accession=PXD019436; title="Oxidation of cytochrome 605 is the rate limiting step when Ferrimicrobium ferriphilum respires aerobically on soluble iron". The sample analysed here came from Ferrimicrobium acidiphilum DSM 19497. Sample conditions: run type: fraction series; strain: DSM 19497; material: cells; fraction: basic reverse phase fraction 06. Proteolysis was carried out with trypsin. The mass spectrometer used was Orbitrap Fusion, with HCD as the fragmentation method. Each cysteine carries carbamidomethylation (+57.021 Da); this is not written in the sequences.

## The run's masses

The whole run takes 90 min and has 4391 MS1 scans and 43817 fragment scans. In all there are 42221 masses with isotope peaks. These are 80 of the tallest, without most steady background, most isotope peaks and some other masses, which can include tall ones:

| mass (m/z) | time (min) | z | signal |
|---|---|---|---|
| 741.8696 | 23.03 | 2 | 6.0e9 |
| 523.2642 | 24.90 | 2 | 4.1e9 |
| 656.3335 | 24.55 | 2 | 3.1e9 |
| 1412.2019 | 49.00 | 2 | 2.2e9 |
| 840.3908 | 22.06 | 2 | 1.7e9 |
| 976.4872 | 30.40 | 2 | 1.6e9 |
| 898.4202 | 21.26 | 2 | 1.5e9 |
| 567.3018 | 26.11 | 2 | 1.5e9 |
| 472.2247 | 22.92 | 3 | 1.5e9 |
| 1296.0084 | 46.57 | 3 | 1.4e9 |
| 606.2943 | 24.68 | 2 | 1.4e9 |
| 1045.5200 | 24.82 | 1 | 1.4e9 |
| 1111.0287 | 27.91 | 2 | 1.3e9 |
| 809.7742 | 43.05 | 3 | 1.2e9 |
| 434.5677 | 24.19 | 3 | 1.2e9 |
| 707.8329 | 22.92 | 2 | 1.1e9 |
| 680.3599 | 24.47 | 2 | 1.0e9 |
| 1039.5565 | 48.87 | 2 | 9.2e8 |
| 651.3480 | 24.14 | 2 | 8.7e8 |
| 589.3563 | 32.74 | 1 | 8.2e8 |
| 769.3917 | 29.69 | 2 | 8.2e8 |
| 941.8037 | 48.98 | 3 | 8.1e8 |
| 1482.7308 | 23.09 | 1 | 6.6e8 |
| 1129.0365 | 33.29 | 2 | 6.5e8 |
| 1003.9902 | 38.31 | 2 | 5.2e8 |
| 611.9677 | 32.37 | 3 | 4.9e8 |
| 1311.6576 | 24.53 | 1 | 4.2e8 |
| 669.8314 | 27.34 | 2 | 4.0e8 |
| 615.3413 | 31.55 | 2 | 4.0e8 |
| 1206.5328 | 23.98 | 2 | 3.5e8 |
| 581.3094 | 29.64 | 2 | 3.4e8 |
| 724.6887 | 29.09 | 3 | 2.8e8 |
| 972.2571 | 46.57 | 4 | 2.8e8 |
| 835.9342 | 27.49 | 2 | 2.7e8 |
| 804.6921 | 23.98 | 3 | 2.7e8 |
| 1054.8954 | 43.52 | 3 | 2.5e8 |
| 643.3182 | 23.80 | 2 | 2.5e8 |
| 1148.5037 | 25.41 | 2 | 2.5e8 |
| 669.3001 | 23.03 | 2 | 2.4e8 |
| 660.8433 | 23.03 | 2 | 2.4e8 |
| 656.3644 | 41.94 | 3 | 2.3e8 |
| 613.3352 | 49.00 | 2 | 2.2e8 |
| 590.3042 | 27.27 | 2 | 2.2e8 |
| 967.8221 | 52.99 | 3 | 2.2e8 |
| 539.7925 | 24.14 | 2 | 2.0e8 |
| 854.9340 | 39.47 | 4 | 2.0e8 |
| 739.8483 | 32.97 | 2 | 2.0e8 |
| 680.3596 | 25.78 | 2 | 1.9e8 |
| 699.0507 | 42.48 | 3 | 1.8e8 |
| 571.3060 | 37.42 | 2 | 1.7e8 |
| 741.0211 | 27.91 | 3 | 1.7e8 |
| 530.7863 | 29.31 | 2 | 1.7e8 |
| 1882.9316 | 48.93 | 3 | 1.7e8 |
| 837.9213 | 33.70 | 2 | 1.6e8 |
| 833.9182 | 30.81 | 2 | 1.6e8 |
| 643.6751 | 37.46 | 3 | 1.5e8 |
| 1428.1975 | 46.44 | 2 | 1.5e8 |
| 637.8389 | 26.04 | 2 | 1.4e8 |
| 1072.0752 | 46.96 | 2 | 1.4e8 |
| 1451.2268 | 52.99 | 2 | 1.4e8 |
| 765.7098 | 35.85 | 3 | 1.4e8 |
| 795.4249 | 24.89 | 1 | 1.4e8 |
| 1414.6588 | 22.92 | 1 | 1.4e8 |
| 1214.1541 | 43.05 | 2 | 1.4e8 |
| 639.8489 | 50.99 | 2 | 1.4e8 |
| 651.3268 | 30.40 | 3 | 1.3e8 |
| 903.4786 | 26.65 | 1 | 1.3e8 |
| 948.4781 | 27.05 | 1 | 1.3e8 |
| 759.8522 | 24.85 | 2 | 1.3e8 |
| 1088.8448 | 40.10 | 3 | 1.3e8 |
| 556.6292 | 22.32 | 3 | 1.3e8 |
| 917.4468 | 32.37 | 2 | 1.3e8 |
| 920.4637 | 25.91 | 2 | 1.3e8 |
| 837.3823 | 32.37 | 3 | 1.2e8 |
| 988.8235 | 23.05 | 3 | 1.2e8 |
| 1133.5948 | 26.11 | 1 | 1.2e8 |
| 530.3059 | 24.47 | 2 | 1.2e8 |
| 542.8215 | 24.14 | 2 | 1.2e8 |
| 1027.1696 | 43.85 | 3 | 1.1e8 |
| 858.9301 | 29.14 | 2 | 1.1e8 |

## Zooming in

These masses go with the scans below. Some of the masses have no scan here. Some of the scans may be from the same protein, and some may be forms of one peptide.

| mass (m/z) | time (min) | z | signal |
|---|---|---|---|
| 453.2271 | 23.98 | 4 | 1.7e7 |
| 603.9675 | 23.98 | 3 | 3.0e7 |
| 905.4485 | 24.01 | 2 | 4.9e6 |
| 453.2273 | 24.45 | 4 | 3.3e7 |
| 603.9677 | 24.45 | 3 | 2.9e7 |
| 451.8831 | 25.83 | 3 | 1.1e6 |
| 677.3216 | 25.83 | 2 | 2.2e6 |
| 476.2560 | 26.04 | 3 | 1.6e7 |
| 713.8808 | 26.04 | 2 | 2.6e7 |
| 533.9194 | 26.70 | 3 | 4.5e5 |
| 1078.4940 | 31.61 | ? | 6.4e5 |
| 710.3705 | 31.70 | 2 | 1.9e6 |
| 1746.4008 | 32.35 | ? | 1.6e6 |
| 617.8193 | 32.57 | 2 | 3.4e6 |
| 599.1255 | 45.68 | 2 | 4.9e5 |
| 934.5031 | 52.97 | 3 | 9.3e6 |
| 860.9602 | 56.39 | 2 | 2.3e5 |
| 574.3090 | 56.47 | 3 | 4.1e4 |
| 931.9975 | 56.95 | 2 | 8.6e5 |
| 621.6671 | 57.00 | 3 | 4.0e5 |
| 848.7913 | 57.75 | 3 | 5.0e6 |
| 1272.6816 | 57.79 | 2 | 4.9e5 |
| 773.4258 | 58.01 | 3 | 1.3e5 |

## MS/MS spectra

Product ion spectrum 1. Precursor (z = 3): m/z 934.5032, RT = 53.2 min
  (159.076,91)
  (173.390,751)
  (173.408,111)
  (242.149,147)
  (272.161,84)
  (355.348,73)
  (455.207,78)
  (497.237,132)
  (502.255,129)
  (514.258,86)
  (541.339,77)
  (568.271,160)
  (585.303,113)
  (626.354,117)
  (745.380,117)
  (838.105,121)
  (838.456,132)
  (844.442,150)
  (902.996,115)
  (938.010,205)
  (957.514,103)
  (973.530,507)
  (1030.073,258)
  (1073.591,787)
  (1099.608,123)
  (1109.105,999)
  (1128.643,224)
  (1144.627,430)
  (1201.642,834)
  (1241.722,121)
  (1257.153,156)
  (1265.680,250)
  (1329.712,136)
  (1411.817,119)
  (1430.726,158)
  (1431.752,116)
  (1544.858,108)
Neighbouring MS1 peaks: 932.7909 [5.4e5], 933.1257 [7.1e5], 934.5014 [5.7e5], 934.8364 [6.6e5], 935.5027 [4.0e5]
Candidate sequences: {"SALQNAASIAALFLTTEAAIVDKPEEK": "99%"}
From: Chaperonin GroEL (groL2, A0A0D8FWT3)
Fragment annotation:
  (159.076,91) = b2
  (173.390,751) = ?
  (173.408,111) = ?
  (242.149,147) = int. LQ
  (272.161,84) = b3
  (355.348,73) = ?
  (455.207,78) = ?
  (497.237,132) = b5-NH3
  (502.255,129) = y4
  (514.258,86) = b5
  (541.339,77) = ?
  (568.271,160) = b6-NH3
  (585.303,113) = b6
  (626.354,117) = ?
  (745.380,117) = y6
  (838.105,121) = ?
  (838.456,132) = b9-H2O
  (844.442,150) = y7
  (902.996,115) = ?
  (938.010,205) = y17(2+)
  (957.514,103) = y8
  (973.530,507) = y18(2+)
  (1030.073,258) = y19(2+)
  (1073.591,787) = y20(2+)
  (1099.608,123) = y10
  (1109.105,999) = y21(2+)
  (1128.643,224) = ?
  (1144.627,430) = y22(2+)
  (1201.642,834) = y23(2+)
  (1241.722,121) = ?
  (1257.153,156) = y24-NH3(2+)
  (1265.680,250) = y24(2+)
  (1329.712,136) = y12
  (1411.817,119) = ?
  (1430.726,158) = y13
  (1431.752,116) = ?
  (1544.858,108) = ?

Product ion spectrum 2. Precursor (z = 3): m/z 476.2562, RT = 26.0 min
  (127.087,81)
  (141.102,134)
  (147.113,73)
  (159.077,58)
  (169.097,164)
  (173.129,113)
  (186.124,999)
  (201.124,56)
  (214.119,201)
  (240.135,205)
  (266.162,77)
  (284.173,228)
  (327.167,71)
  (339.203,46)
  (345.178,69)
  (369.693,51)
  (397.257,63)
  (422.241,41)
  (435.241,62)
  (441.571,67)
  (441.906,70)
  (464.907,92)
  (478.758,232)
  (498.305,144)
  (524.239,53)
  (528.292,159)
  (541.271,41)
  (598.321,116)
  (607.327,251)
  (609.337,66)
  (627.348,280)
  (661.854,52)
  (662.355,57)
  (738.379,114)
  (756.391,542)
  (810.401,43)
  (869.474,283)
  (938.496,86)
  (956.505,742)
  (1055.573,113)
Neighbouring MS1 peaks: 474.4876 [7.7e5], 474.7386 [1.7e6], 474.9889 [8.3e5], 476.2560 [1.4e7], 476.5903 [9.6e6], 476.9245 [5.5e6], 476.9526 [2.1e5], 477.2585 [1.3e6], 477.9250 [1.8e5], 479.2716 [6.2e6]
Candidate sequences: {"NVGTVSLEETIHK": "99%"}
From: Ribonuclease G (rng, A0A0D8FY37)
Fragment annotation:
  (127.087,81) = ?
  (141.102,134) = ?
  (147.113,73) = y1
  (159.077,58) = int. GT
  (169.097,164) = ?
  (173.129,113) = int. TV-CO
  (186.124,999) = a2
  (201.124,56) = int. TV
  (214.119,201) = b2
  (240.135,205) = ?
  (266.162,77) = y2-H2O
  (284.173,228) = y2
  (327.167,71) = ?
  (339.203,46) = ?
  (345.178,69) = int. GTVS
  (369.693,51) = y6-H2O(2+)
  (397.257,63) = y3
  (422.241,41) = ?
  (435.241,62) = y7(2+)
  (441.571,67) = ?
  (441.906,70) = ?
  (464.907,92) = ?
  (478.758,232) = y8(2+)
  (498.305,144) = y4
  (524.239,53) = ?
  (528.292,159) = y9(2+)
  (541.271,41) = ?
  (598.321,116) = y11-H2O(2+)
  (607.327,251) = y11(2+)
  (609.337,66) = y5-H2O
  (627.348,280) = y5
  (661.854,52) = ?
  (662.355,57) = ?
  (738.379,114) = y6-H2O
  (756.391,542) = y6
  (810.401,43) = ?
  (869.474,283) = y7
  (938.496,86) = y8-H2O
  (956.505,742) = y8
  (1055.573,113) = y9

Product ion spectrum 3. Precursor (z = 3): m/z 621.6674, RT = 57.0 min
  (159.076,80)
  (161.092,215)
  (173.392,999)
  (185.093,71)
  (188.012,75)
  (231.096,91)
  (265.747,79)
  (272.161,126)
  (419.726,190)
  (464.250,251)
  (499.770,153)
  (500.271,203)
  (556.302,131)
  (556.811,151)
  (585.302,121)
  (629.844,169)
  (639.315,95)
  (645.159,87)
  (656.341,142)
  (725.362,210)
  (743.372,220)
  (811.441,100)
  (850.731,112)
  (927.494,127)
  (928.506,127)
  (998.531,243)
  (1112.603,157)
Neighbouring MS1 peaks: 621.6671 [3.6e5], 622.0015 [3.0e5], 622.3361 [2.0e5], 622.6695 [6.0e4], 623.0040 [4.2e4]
Relative to scan 1, the neutral mass is about 938.51 Da lighter. Shared peaks include that scan's b2, b3 and b6.
Candidate sequences: {"SALQNAASIAALFLTTEAA": "90%"}
From: Chaperonin GroEL (groL2, A0A0D8FWT3)
Fragment annotation:
  (159.076,80) = b2
  (161.092,215) = y2
  (173.392,999) = ?
  (185.093,71) = ?
  (188.012,75) = ?
  (231.096,91) = ?
  (265.747,79) = ?
  (272.161,126) = b3
  (419.726,190) = ?
  (464.250,251) = ?
  (499.770,153) = ?
  (500.271,203) = ?
  (556.302,131) = ?
  (556.811,151) = ?
  (585.302,121) = b6
  (629.844,169) = ?
  (639.315,95) = b7-NH3
  (645.159,87) = ?
  (656.341,142) = b7
  (725.362,210) = b8-H2O
  (743.372,220) = b8
  (811.441,100) = ?
  (850.731,112) = ?
  (927.494,127) = b10
  (928.506,127) = ?
  (998.531,243) = b11
  (1112.603,157) = ?

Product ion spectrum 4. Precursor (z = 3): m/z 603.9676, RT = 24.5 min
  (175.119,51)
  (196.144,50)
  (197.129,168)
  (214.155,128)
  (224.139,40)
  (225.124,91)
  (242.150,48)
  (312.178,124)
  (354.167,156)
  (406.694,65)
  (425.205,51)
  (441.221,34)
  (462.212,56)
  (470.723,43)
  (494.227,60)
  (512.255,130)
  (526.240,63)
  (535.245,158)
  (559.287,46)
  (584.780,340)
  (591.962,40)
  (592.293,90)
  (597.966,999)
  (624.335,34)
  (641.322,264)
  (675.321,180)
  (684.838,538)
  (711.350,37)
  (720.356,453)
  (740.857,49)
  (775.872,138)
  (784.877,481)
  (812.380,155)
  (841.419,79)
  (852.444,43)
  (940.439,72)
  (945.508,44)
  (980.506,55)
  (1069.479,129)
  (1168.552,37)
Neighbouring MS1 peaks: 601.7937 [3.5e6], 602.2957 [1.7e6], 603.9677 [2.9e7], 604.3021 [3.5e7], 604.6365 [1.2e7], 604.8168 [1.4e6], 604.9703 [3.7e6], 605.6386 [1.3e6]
Candidate sequences: {"QLEASLVQ[Deamidated]QHYAEHR": "99%"}
From: Nucleoside diphosphate kinase (ndk, A0A0D8FYY3)
Fragment annotation:
  (175.119,51) = y1
  (196.144,50) = ?
  (197.129,168) = ?
  (214.155,128) = a2
  (224.139,40) = b2-H2O
  (225.124,91) = b2-NH3
  (242.150,48) = b2
  (312.178,124) = y2
  (354.167,156) = b3-NH3
  (406.694,65) = y6(2+)
  (425.205,51) = b4-NH3
  (441.221,34) = y3
  (462.212,56) = y7-NH3(2+)
  (470.723,43) = y7(2+)
  (494.227,60) = ?
  (512.255,130) = y4
  (526.240,63) = y8-H2O(2+)
  (535.245,158) = y8(2+)
  (559.287,46) = b10-H2O(2+)
  (584.780,340) = y9(2+)
  (591.962,40) = ?
  (592.293,90) = ?
  (597.966,999) = precursor-H2O(3+)
  (624.335,34) = b6-H2O
  (641.322,264) = y10(2+)
  (675.321,180) = y5
  (684.838,538) = y11(2+)
  (711.350,37) = y12-H2O(2+)
  (720.356,453) = y12(2+)
  (740.857,49) = b13-H2O(2+)
  (775.872,138) = y13-H2O(2+)
  (784.877,481) = y13(2+)
  (812.380,155) = y6
  (841.419,79) = y14(2+)
  (852.444,43) = b8-H2O
  (940.439,72) = y7
  (945.508,44) = ?
  (980.506,55) = b9-H2O
  (1069.479,129) = y8
  (1168.552,37) = y9

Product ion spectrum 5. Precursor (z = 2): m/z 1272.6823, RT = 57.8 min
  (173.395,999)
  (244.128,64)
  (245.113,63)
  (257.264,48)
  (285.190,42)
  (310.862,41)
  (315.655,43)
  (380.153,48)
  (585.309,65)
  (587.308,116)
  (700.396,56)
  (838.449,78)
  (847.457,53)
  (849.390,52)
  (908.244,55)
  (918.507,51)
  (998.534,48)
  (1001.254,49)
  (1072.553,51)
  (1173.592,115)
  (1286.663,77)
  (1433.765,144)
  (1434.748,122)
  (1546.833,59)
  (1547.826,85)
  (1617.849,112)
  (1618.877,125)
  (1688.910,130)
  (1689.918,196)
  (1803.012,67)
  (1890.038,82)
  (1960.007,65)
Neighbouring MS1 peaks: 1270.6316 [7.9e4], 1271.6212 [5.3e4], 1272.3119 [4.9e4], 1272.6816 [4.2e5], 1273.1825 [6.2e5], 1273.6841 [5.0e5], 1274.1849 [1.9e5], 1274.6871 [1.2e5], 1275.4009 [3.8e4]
Against scan 1, this peptide measures about 257.14 Da lighter. Recurring here: that scan's b6. Shifted by that mass: scan 1's y4 to 245.113 (y2 here), y7 to 587.308 (y5 here), y12 to 1072.553 (y10 here), y13 to 1173.592 (y11 here).
Candidate sequences: {"SALQNAASIAALFLTTEAAIVDKPE": "90%"}
From: Chaperonin GroEL (groL2, A0A0D8FWT3)
Fragment annotation:
  (173.395,999) = ?
  (244.128,64) = ?
  (245.113,63) = y2
  (257.264,48) = ?
  (285.190,42) = ?
  (310.862,41) = ?
  (315.655,43) = ?
  (380.153,48) = ?
  (585.309,65) = b6
  (587.308,116) = y5
  (700.396,56) = y6
  (838.449,78) = b9-H2O
  (847.457,53) = ?
  (849.390,52) = ?
  (908.244,55) = ?
  (918.507,51) = ?
  (998.534,48) = b11
  (1001.254,49) = ?
  (1072.553,51) = y10
  (1173.592,115) = y11
  (1286.663,77) = y12
  (1433.765,144) = y13
  (1434.748,122) = ?
  (1546.833,59) = y14
  (1547.826,85) = y14+i
  (1617.849,112) = y15
  (1618.877,125) = ?
  (1688.910,130) = y16
  (1689.918,196) = y16+i
  (1803.012,67) = ?
  (1890.038,82) = ?
  (1960.007,65) = ?

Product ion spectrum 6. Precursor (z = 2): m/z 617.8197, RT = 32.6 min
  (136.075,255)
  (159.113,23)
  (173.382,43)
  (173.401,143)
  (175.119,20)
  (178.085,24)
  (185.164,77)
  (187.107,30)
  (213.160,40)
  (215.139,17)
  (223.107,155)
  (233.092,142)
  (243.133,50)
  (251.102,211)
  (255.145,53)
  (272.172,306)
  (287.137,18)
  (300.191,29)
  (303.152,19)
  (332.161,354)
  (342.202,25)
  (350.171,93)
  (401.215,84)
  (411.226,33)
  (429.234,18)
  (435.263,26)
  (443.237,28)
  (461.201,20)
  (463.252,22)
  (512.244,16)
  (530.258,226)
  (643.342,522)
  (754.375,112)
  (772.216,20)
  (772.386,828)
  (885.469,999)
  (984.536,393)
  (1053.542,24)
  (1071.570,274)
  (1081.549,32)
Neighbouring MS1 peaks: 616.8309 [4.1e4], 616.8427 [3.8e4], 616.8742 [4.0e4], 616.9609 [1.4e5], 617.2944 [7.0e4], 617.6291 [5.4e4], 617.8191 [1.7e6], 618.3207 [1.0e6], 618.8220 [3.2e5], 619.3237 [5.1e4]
Candidate sequences: {"YSVLELEEPR": "99%"}
From: Adenosylcobinamide kinase (cobP, A0A0D8FUV9)
Fragment annotation:
  (136.075,255) = Y immonium
  (159.113,23) = int. SV-CO
  (173.382,43) = ?
  (173.401,143) = ?
  (175.119,20) = y1
  (178.085,24) = ?
  (185.164,77) = int. VL-CO
  (187.107,30) = int. SV
  (213.160,40) = int. VL
  (215.139,17) = int. LE-CO
  (223.107,155) = a2
  (233.092,142) = b2-H2O
  (243.133,50) = int. LE
  (251.102,211) = b2
  (255.145,53) = y2-NH3
  (272.172,306) = y2
  (287.137,18) = ?
  (300.191,29) = int. SVL
  (303.152,19) = ?
  (332.161,354) = b3-H2O
  (342.202,25) = int. VLE
  (350.171,93) = b3
  (401.215,84) = y3
  (411.226,33) = ?
  (429.234,18) = int. SVLE
  (435.263,26) = a4
  (443.237,28) = y7(2+)
  (461.201,20) = ?
  (463.252,22) = b4
  (512.244,16) = y4-H2O
  (530.258,226) = y4
  (643.342,522) = y5
  (754.375,112) = y6-H2O
  (772.216,20) = ?
  (772.386,828) = y6
  (885.469,999) = y7
  (984.536,393) = y8
  (1053.542,24) = ?
  (1071.570,274) = y9
  (1081.549,32) = ?

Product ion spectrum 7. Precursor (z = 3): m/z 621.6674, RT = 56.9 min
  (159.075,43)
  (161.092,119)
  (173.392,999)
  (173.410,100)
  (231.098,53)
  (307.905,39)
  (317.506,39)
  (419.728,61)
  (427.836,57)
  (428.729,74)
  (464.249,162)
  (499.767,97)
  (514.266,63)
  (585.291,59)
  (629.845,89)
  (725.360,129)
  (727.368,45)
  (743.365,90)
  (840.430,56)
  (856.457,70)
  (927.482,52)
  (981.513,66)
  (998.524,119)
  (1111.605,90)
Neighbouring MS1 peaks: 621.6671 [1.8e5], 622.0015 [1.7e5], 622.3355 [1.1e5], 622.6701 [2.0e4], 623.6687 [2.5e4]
Same precursor as scan 3 and at about the same time. The peaks in common include scan 3's b2, b6, b8, b10, b11 and y2.
Candidate sequences: {"SALQNAASIAALFLTTEAA": "99%"}
From: Chaperonin GroEL (groL2, A0A0D8FWT3)
Fragment annotation:
  (159.075,43) = b2
  (161.092,119) = y2
  (173.392,999) = ?
  (173.410,100) = ?
  (231.098,53) = ?
  (307.905,39) = ?
  (317.506,39) = ?
  (419.728,61) = ?
  (427.836,57) = ?
  (428.729,74) = ?
  (464.249,162) = ?
  (499.767,97) = ?
  (514.266,63) = b5
  (585.291,59) = b6
  (629.845,89) = ?
  (725.360,129) = b8-H2O
  (727.368,45) = ?
  (743.365,90) = b8
  (840.430,56) = ?
  (856.457,70) = b9
  (927.482,52) = b10
  (981.513,66) = b11-NH3
  (998.524,119) = b11
  (1111.605,90) = b12

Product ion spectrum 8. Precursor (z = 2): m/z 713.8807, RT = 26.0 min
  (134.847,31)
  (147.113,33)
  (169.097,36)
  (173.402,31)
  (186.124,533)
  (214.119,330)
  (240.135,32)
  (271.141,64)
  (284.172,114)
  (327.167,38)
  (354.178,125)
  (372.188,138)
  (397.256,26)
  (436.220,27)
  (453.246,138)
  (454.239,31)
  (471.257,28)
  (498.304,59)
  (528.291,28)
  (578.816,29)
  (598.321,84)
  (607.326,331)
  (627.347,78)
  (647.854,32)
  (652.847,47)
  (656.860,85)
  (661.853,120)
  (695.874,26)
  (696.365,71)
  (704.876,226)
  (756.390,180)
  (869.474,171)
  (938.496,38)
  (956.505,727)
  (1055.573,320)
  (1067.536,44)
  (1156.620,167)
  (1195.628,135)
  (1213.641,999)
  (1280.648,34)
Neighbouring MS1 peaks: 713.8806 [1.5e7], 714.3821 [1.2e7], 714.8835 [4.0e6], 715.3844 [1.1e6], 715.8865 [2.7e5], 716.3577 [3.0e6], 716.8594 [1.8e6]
The same neutral mass as scan 2, at another charge and at about the same time. Shared peaks include that scan's y4, y5, y6, y7, y8, y9, y9(2+) and y11(2+).
Candidate sequences: {"NVGTVSLEETIHK": "99%"}
From: Ribonuclease G (rng, A0A0D8FY37)
Fragment annotation:
  (134.847,31) = ?
  (147.113,33) = y1
  (169.097,36) = ?
  (173.402,31) = ?
  (186.124,533) = a2
  (214.119,330) = b2
  (240.135,32) = ?
  (271.141,64) = b3
  (284.172,114) = y2
  (327.167,38) = ?
  (354.178,125) = b4-H2O
  (372.188,138) = b4
  (397.256,26) = y3
  (436.220,27) = ?
  (453.246,138) = b5-H2O
  (454.239,31) = ?
  (471.257,28) = b5
  (498.304,59) = y4
  (528.291,28) = y9(2+)
  (578.816,29) = y10(2+)
  (598.321,84) = y11-H2O(2+)
  (607.326,331) = y11(2+)
  (627.347,78) = y5
  (647.854,32) = y12-H2O(2+)
  (652.847,47) = ?
  (656.860,85) = y12(2+)
  (661.853,120) = ?
  (695.874,26) = ?
  (696.365,71) = ?
  (704.876,226) = precursor-H2O(2+)
  (756.390,180) = y6
  (869.474,171) = y7
  (938.496,38) = y8-H2O
  (956.505,727) = y8
  (1055.573,320) = y9
  (1067.536,44) = ?
  (1156.620,167) = y10
  (1195.628,135) = y11-H2O
  (1213.641,999) = y11
  (1280.648,34) = b12

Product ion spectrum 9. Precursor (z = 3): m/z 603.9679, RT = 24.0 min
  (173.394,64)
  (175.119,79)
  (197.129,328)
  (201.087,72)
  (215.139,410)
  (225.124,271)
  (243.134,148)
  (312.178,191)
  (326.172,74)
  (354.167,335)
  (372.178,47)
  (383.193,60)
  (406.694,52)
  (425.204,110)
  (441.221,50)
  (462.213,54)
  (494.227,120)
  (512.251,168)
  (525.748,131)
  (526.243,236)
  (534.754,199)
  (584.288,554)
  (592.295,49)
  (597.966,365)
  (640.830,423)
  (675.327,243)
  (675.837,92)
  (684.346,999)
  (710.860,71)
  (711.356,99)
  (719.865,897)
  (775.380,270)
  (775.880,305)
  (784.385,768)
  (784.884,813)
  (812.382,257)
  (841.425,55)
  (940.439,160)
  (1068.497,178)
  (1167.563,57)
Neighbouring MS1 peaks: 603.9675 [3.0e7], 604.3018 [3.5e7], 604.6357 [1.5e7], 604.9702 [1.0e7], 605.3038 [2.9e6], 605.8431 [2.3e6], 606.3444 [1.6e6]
Same precursor as scan 4 and at about the same time. A modification may sit on another residue here, which would move the fragments between the two sites. Shared peaks include that scan's y1, y2, y3, y5, y6, y6(2+) and y7.
Candidate sequences: {"Q[Deamidated]LEASLVQQHYAEHR": "99%"}
From: Nucleoside diphosphate kinase (ndk, A0A0D8FYY3)
Fragment annotation:
  (173.394,64) = ?
  (175.119,79) = y1
  (197.129,328) = ?
  (201.087,72) = int. EA
  (215.139,410) = a2
  (225.124,271) = b2-H2O
  (243.134,148) = b2
  (312.178,191) = y2
  (326.172,74) = ?
  (354.167,335) = b3-H2O
  (372.178,47) = b3
  (383.193,60) = ?
  (406.694,52) = y6(2+)
  (425.204,110) = b4-H2O
  (441.221,50) = y3
  (462.213,54) = y7-NH3(2+)
  (494.227,120) = ?
  (512.251,168) = ?
  (525.748,131) = y8-H2O(2+)
  (526.243,236) = y8-NH3(2+)
  (534.754,199) = y8(2+)
  (584.288,554) = y9(2+)
  (592.295,49) = ?
  (597.966,365) = precursor-H2O(3+)
  (640.830,423) = y10(2+)
  (675.327,243) = y5
  (675.837,92) = y11-NH3(2+)
  (684.346,999) = y11(2+)
  (710.860,71) = y12-H2O(2+)
  (711.356,99) = y12-NH3(2+)
  (719.865,897) = y12(2+)
  (775.380,270) = y13-H2O(2+)
  (775.880,305) = y13-NH3(2+)
  (784.385,768) = y13(2+)
  (784.884,813) = y13(2+)+i
  (812.382,257) = y6
  (841.425,55) = ?
  (940.439,160) = y7
  (1068.497,178) = y8
  (1167.563,57) = y9

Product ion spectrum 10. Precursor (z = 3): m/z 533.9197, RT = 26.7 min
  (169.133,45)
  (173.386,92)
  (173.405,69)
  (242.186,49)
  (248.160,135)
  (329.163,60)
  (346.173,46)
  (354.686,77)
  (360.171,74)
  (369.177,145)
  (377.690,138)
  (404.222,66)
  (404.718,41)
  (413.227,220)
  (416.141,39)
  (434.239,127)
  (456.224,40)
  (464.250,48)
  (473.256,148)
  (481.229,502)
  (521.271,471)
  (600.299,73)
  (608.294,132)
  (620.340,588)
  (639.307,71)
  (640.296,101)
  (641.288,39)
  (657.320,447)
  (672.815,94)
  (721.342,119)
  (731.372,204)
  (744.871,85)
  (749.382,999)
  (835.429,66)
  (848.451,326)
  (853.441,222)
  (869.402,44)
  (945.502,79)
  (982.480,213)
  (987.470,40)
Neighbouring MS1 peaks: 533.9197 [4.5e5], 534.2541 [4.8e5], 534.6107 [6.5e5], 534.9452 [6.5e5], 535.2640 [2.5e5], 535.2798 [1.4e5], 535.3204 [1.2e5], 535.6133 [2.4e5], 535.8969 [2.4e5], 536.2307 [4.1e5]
Candidate sequences: {"SAPEDIDAMHASLSR": "90%"}
From: Cytochrome bc1 complex Rieske iron-sulfur subunit (aioB, A0A0D8FXA0)
Fragment annotation:
  (169.133,45) = ?
  (173.386,92) = ?
  (173.405,69) = ?
  (242.186,49) = ?
  (248.160,135) = ?
  (329.163,60) = ?
  (346.173,46) = ?
  (354.686,77) = ?
  (360.171,74) = ?
  (369.177,145) = ?
  (377.690,138) = ?
  (404.222,66) = ?
  (404.718,41) = ?
  (413.227,220) = ?
  (416.141,39) = ?
  (434.239,127) = ?
  (456.224,40) = ?
  (464.250,48) = ?
  (473.256,148) = ?
  (481.229,502) = y13(3+)
  (521.271,471) = ?
  (600.299,73) = ?
  (608.294,132) = y11(2+)
  (620.340,588) = ?
  (639.307,71) = ?
  (640.296,101) = ?
  (641.288,39) = ?
  (657.320,447) = ?
  (672.815,94) = y12(2+)
  (721.342,119) = y13(2+)
  (731.372,204) = ?
  (744.871,85) = ?
  (749.382,999) = ?
  (835.429,66) = ?
  (848.451,326) = ?
  (853.441,222) = ?
  (869.402,44) = ?
  (945.502,79) = ?
  (982.480,213) = ?
  (987.470,40) = y9
Likely also present: LKDQDGPVEVSWTK, charge 3, m/z 534.61; its peaks: b2 242.186, y2 248.160, y3 434.239, y4 521.271, b5 600.299, y5 620.340, b6 657.320, y6 749.382, y7 848.451, b8 853.441, y8 945.502, b9 982.480

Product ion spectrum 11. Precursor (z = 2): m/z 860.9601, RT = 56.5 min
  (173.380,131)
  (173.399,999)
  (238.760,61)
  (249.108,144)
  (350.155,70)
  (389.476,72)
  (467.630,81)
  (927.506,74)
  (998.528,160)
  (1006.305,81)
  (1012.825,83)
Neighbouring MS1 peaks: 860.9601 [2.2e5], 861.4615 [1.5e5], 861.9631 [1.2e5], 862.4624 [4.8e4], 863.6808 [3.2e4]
Relative to scan 5, this peptide measures about 823.44 Da lighter. The peaks in common include scan 5's b11. Moved by the same mass: scan 5's y10 to 249.108 (y2 here), y11 to 350.155 (y3 here).
Candidate sequences: {"SALQNAASIAALFLTTE": "90%"}
From: Chaperonin GroEL (groL2, A0A0D8FWT3)
Fragment annotation:
  (173.380,131) = ?
  (173.399,999) = ?
  (238.760,61) = ?
  (249.108,144) = y2
  (350.155,70) = y3
  (389.476,72) = ?
  (467.630,81) = ?
  (927.506,74) = b10
  (998.528,160) = b11
  (1006.305,81) = ?
  (1012.825,83) = ?

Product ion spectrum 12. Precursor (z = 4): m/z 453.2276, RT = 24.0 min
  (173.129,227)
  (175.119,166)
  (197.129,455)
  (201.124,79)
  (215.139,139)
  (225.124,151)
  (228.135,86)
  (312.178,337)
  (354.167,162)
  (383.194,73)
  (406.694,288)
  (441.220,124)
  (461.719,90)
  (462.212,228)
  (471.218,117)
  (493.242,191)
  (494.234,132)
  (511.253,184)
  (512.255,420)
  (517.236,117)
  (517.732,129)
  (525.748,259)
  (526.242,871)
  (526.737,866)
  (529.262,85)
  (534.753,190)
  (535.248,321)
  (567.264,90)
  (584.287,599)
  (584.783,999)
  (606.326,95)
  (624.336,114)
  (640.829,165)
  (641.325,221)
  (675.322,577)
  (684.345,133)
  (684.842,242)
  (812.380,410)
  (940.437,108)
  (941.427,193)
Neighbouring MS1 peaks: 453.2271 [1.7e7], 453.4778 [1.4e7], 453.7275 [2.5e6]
Same neutral mass as scan 4, in a different charge state and at about the same time. A modification may sit on another residue here, which would move the fragments between the two sites. Shared peaks include that scan's y4, y5, y6, y6(2+), y8(2+), y9(2+), y10(2+) and y11(2+).
Candidate sequences: {"QLEASLVQQ[Deamidated]HYAEHR": "85%", "QLEASLVQ[Deamidated]QHYAEHR": "10%"}
Too few site-determining ions to place the modification firmly.
From: Nucleoside diphosphate kinase (ndk, A0A0D8FYY3)
Fragment annotation, assuming the first:
  (173.129,227) = int. SL-CO
  (175.119,166) = y1
  (197.129,455) = ?
  (201.124,79) = int. SL
  (215.139,139) = ?
  (225.124,151) = b2-NH3
  (228.135,86) = int. VQ
  (312.178,337) = y2
  (354.167,162) = b3-NH3
  (383.194,73) = ?
  (406.694,288) = y6(2+)
  (441.220,124) = y3
  (461.719,90) = ?
  (462.212,228) = y7-H2O(2+)
  (471.218,117) = y7(2+)
  (493.242,191) = ?
  (494.234,132) = int. VQQ[Deamidated]H
  (511.253,184) = b5-H2O
  (512.255,420) = y4
  (517.236,117) = ?
  (517.732,129) = ?
  (525.748,259) = ?
  (526.242,871) = y8-H2O(2+)
  (526.737,866) = y8-NH3(2+)
  (529.262,85) = b5
  (534.753,190) = ?
  (535.248,321) = y8(2+)
  (567.264,90) = ?
  (584.287,599) = ?
  (584.783,999) = y9(2+)
  (606.326,95) = ?
  (624.336,114) = b6-H2O
  (640.829,165) = b11-H2O(2+)
  (641.325,221) = y10(2+)
  (675.322,577) = y5
  (684.345,133) = ?
  (684.842,242) = y11(2+)
  (812.380,410) = y6
  (940.437,108) = ?
  (941.427,193) = y7

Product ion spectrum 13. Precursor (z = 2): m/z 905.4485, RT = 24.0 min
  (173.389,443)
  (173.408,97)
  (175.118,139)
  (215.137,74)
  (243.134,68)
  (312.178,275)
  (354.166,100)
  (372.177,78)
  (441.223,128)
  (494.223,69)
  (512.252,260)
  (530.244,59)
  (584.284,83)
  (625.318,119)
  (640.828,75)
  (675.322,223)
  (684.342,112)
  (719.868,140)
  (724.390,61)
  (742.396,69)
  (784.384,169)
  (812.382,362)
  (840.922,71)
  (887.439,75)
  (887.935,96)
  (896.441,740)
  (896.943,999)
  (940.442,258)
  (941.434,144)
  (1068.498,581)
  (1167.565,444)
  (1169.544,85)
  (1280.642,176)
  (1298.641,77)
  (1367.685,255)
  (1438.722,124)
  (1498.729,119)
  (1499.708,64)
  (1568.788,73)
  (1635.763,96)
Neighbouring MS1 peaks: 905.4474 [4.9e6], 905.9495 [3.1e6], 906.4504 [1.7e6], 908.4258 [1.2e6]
Same neutral mass as scan 9, in a different charge state and at about the same time. Shared peaks include that scan's y7, y8, y9, y9(2+), y10(2+), y11(2+), y12(2+) and y13(2+).
Candidate sequences: {"Q[Deamidated]LEASLVQQHYAEHR": "99%"}
From: Nucleoside diphosphate kinase (ndk, A0A0D8FYY3)
Fragment annotation:
  (173.389,443) = ?
  (173.408,97) = ?
  (175.118,139) = y1
  (215.137,74) = a2
  (243.134,68) = b2
  (312.178,275) = y2
  (354.166,100) = b3-H2O
  (372.177,78) = b3
  (441.223,128) = y3
  (494.223,69) = ?
  (512.252,260) = y4
  (530.244,59) = b5
  (584.284,83) = y9(2+)
  (625.318,119) = b6-H2O
  (640.828,75) = y10(2+)
  (675.322,223) = y5
  (684.342,112) = y11(2+)
  (719.868,140) = y12(2+)
  (724.390,61) = b7-H2O
  (742.396,69) = b7
  (784.384,169) = y13(2+)
  (812.382,362) = y6
  (840.922,71) = y14(2+)
  (887.439,75) = ?
  (887.935,96) = ?
  (896.441,740) = precursor-H2O(2+)
  (896.943,999) = precursor-NH3(2+)
  (940.442,258) = y7
  (941.434,144) = ?
  (1068.498,581) = y8
  (1167.565,444) = y9
  (1169.544,85) = ?
  (1280.642,176) = y10
  (1298.641,77) = b11
  (1367.685,255) = y11
  (1438.722,124) = y12
  (1498.729,119) = b13
  (1499.708,64) = ?
  (1568.788,73) = ?
  (1635.763,96) = b14

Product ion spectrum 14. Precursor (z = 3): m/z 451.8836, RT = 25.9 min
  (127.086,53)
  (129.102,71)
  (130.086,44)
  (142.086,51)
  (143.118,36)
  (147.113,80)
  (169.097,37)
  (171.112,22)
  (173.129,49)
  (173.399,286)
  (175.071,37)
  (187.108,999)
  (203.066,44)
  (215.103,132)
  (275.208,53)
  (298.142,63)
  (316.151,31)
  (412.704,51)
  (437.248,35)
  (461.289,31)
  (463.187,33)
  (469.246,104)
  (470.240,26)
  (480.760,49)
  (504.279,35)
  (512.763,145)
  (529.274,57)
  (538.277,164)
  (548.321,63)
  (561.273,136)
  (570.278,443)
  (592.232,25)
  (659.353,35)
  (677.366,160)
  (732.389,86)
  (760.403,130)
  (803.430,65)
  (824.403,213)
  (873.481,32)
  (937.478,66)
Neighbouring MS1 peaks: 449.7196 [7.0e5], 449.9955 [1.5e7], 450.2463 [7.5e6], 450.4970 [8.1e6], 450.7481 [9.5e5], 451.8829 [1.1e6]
Candidate sequences: {"DVDSLM[Oxidation]ESWKK": "99%"}
From: Ribonuclease G (rng, A0A0D8FY37)
Fragment annotation:
  (127.086,53) = ?
  (129.102,71) = y1-H2O
  (130.086,44) = y1-NH3
  (142.086,51) = ?
  (143.118,36) = ?
  (147.113,80) = y1
  (169.097,37) = ?
  (171.112,22) = ?
  (173.129,49) = ?
  (173.399,286) = ?
  (175.071,37) = int. DS-CO
  (187.108,999) = a2
  (203.066,44) = int. DS
  (215.103,132) = b2
  (275.208,53) = y2
  (298.142,63) = int. DSL-H2O
  (316.151,31) = int. DSL
  (412.704,51) = y6(2+)
  (437.248,35) = y7-CH4SO(2+)
  (461.289,31) = y3
  (463.187,33) = int. DSLM[Oxidation]
  (469.246,104) = y7(2+)
  (470.240,26) = ?
  (480.760,49) = y8-CH4SO(2+)
  (504.279,35) = ?
  (512.763,145) = y8(2+)
  (529.274,57) = ?
  (538.277,164) = y9-CH4SO(2+)
  (548.321,63) = y4
  (561.273,136) = y9-H2O(2+)
  (570.278,443) = y9(2+)
  (592.232,25) = ?
  (659.353,35) = y5-H2O
  (677.366,160) = y5
  (732.389,86) = ?
  (760.403,130) = y6-CH4SO
  (803.430,65) = ?
  (824.403,213) = y6
  (873.481,32) = y7-CH4SO
  (937.478,66) = y7

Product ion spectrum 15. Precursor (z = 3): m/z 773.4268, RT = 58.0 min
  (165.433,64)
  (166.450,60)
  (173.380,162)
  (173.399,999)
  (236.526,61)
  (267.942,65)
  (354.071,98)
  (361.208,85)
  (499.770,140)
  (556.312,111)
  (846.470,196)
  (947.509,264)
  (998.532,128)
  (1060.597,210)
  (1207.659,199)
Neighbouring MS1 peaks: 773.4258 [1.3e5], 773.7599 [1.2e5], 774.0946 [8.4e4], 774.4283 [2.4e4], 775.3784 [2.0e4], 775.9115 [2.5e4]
Compared with scan 5, the neutral mass is about 226.09 Da lighter. The peaks in common include that scan's b11. Moved by the same mass: that scan's y5 to 361.208 (y3 here), y10 to 846.470 (y8 here), y11 to 947.509 (y9 here), y13 to 1207.659 (y11 here).
Candidate sequences: {"SALQNAASIAALFLTTEAAIVDK": "90%"}
From: Chaperonin GroEL (groL2, A0A0D8FWT3)
Fragment annotation:
  (165.433,64) = ?
  (166.450,60) = ?
  (173.380,162) = ?
  (173.399,999) = ?
  (236.526,61) = ?
  (267.942,65) = ?
  (354.071,98) = ?
  (361.208,85) = y3
  (499.770,140) = ?
  (556.312,111) = ?
  (846.470,196) = y8
  (947.509,264) = y9
  (998.532,128) = b11
  (1060.597,210) = y10
  (1207.659,199) = y11

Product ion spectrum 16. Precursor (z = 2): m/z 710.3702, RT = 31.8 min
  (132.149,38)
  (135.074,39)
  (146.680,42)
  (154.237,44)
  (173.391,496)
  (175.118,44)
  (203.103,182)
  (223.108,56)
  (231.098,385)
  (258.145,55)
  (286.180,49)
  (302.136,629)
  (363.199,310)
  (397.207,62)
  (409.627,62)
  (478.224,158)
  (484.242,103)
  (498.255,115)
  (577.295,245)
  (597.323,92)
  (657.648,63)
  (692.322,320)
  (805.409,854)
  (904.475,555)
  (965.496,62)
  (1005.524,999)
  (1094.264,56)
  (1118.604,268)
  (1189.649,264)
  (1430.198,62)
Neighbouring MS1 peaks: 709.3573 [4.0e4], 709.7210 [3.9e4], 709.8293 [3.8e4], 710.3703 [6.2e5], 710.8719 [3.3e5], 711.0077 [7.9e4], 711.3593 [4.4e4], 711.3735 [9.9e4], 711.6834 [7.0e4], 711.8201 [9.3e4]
Candidate sequences: {"TEALTVIDVN[Deamidated]TSR": "99%"}
From: Ribonuclease G (rng, A0A0D8FY37)
Fragment annotation:
  (132.149,38) = ?
  (135.074,39) = ?
  (146.680,42) = ?
  (154.237,44) = ?
  (173.391,496) = ?
  (175.118,44) = y1
  (203.103,182) = a2
  (223.108,56) = ?
  (231.098,385) = b2
  (258.145,55) = ?
  (286.180,49) = ?
  (302.136,629) = b3
  (363.199,310) = y3
  (397.207,62) = b4-H2O
  (409.627,62) = ?
  (478.224,158) = y4
  (484.242,103) = ?
  (498.255,115) = b5-H2O
  (577.295,245) = y5
  (597.323,92) = b6-H2O
  (657.648,63) = ?
  (692.322,320) = y6
  (805.409,854) = y7
  (904.475,555) = y8
  (965.496,62) = ?
  (1005.524,999) = y9
  (1094.264,56) = ?
  (1118.604,268) = y10
  (1189.649,264) = y11
  (1430.198,62) = ?

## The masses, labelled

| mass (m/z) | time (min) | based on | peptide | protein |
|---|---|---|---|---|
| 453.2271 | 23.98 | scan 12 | QLEASLVQQ[Deamidated]HYAEHR (site uncertain) | ndk |
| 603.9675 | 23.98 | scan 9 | Q[Deamidated]LEASLVQQHYAEHR | ndk |
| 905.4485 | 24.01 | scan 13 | Q[Deamidated]LEASLVQQHYAEHR | ndk |
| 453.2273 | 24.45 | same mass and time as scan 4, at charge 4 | QLEASLVQ[Deamidated]QHYAEHR | ndk |
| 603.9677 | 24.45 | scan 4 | QLEASLVQ[Deamidated]QHYAEHR | ndk |
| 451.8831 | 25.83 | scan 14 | DVDSLM[Oxidation]ESWKK | rng |
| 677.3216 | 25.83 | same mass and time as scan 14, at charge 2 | DVDSLM[Oxidation]ESWKK | rng |
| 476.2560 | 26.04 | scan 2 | NVGTVSLEETIHK | rng |
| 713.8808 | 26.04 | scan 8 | NVGTVSLEETIHK | rng |
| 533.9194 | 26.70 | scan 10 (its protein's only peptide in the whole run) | SAPEDIDAMHASLSR | aioB (rests on one peptide) |
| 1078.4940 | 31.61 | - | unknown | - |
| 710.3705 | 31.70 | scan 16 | TEALTVIDVN[Deamidated]TSR | rng |
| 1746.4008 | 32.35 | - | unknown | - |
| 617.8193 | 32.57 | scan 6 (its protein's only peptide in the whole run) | YSVLELEEPR | cobP (rests on one peptide) |
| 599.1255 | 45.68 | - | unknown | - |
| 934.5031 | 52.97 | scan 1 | SALQNAASIAALFLTTEAAIVDKPEEK | groL2 |
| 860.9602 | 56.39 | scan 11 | SALQNAASIAALFLTTE | groL2 |
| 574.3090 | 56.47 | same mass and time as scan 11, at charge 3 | SALQNAASIAALFLTTE | groL2 |
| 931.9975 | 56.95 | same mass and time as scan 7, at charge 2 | SALQNAASIAALFLTTEAA | groL2 |
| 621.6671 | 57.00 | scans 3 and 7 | SALQNAASIAALFLTTEAA | groL2 |
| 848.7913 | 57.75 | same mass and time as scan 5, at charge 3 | SALQNAASIAALFLTTEAAIVDKPE | groL2 |
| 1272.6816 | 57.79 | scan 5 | SALQNAASIAALFLTTEAAIVDKPE | groL2 |
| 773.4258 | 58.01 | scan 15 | SALQNAASIAALFLTTEAAIVDK | groL2 |

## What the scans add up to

- Scans 1, 3, 5, 7, 11 and 15: 5 peptides of Chaperonin GroEL (groL2, A0A0D8FWT3). These scans cover residues 503-529 of its 541 residues.
- Scans 2, 8, 14 and 16: 3 peptides of Ribonuclease G (rng, A0A0D8FY37). These scans cover residues 282-292 and 397-422 of its 521 residues.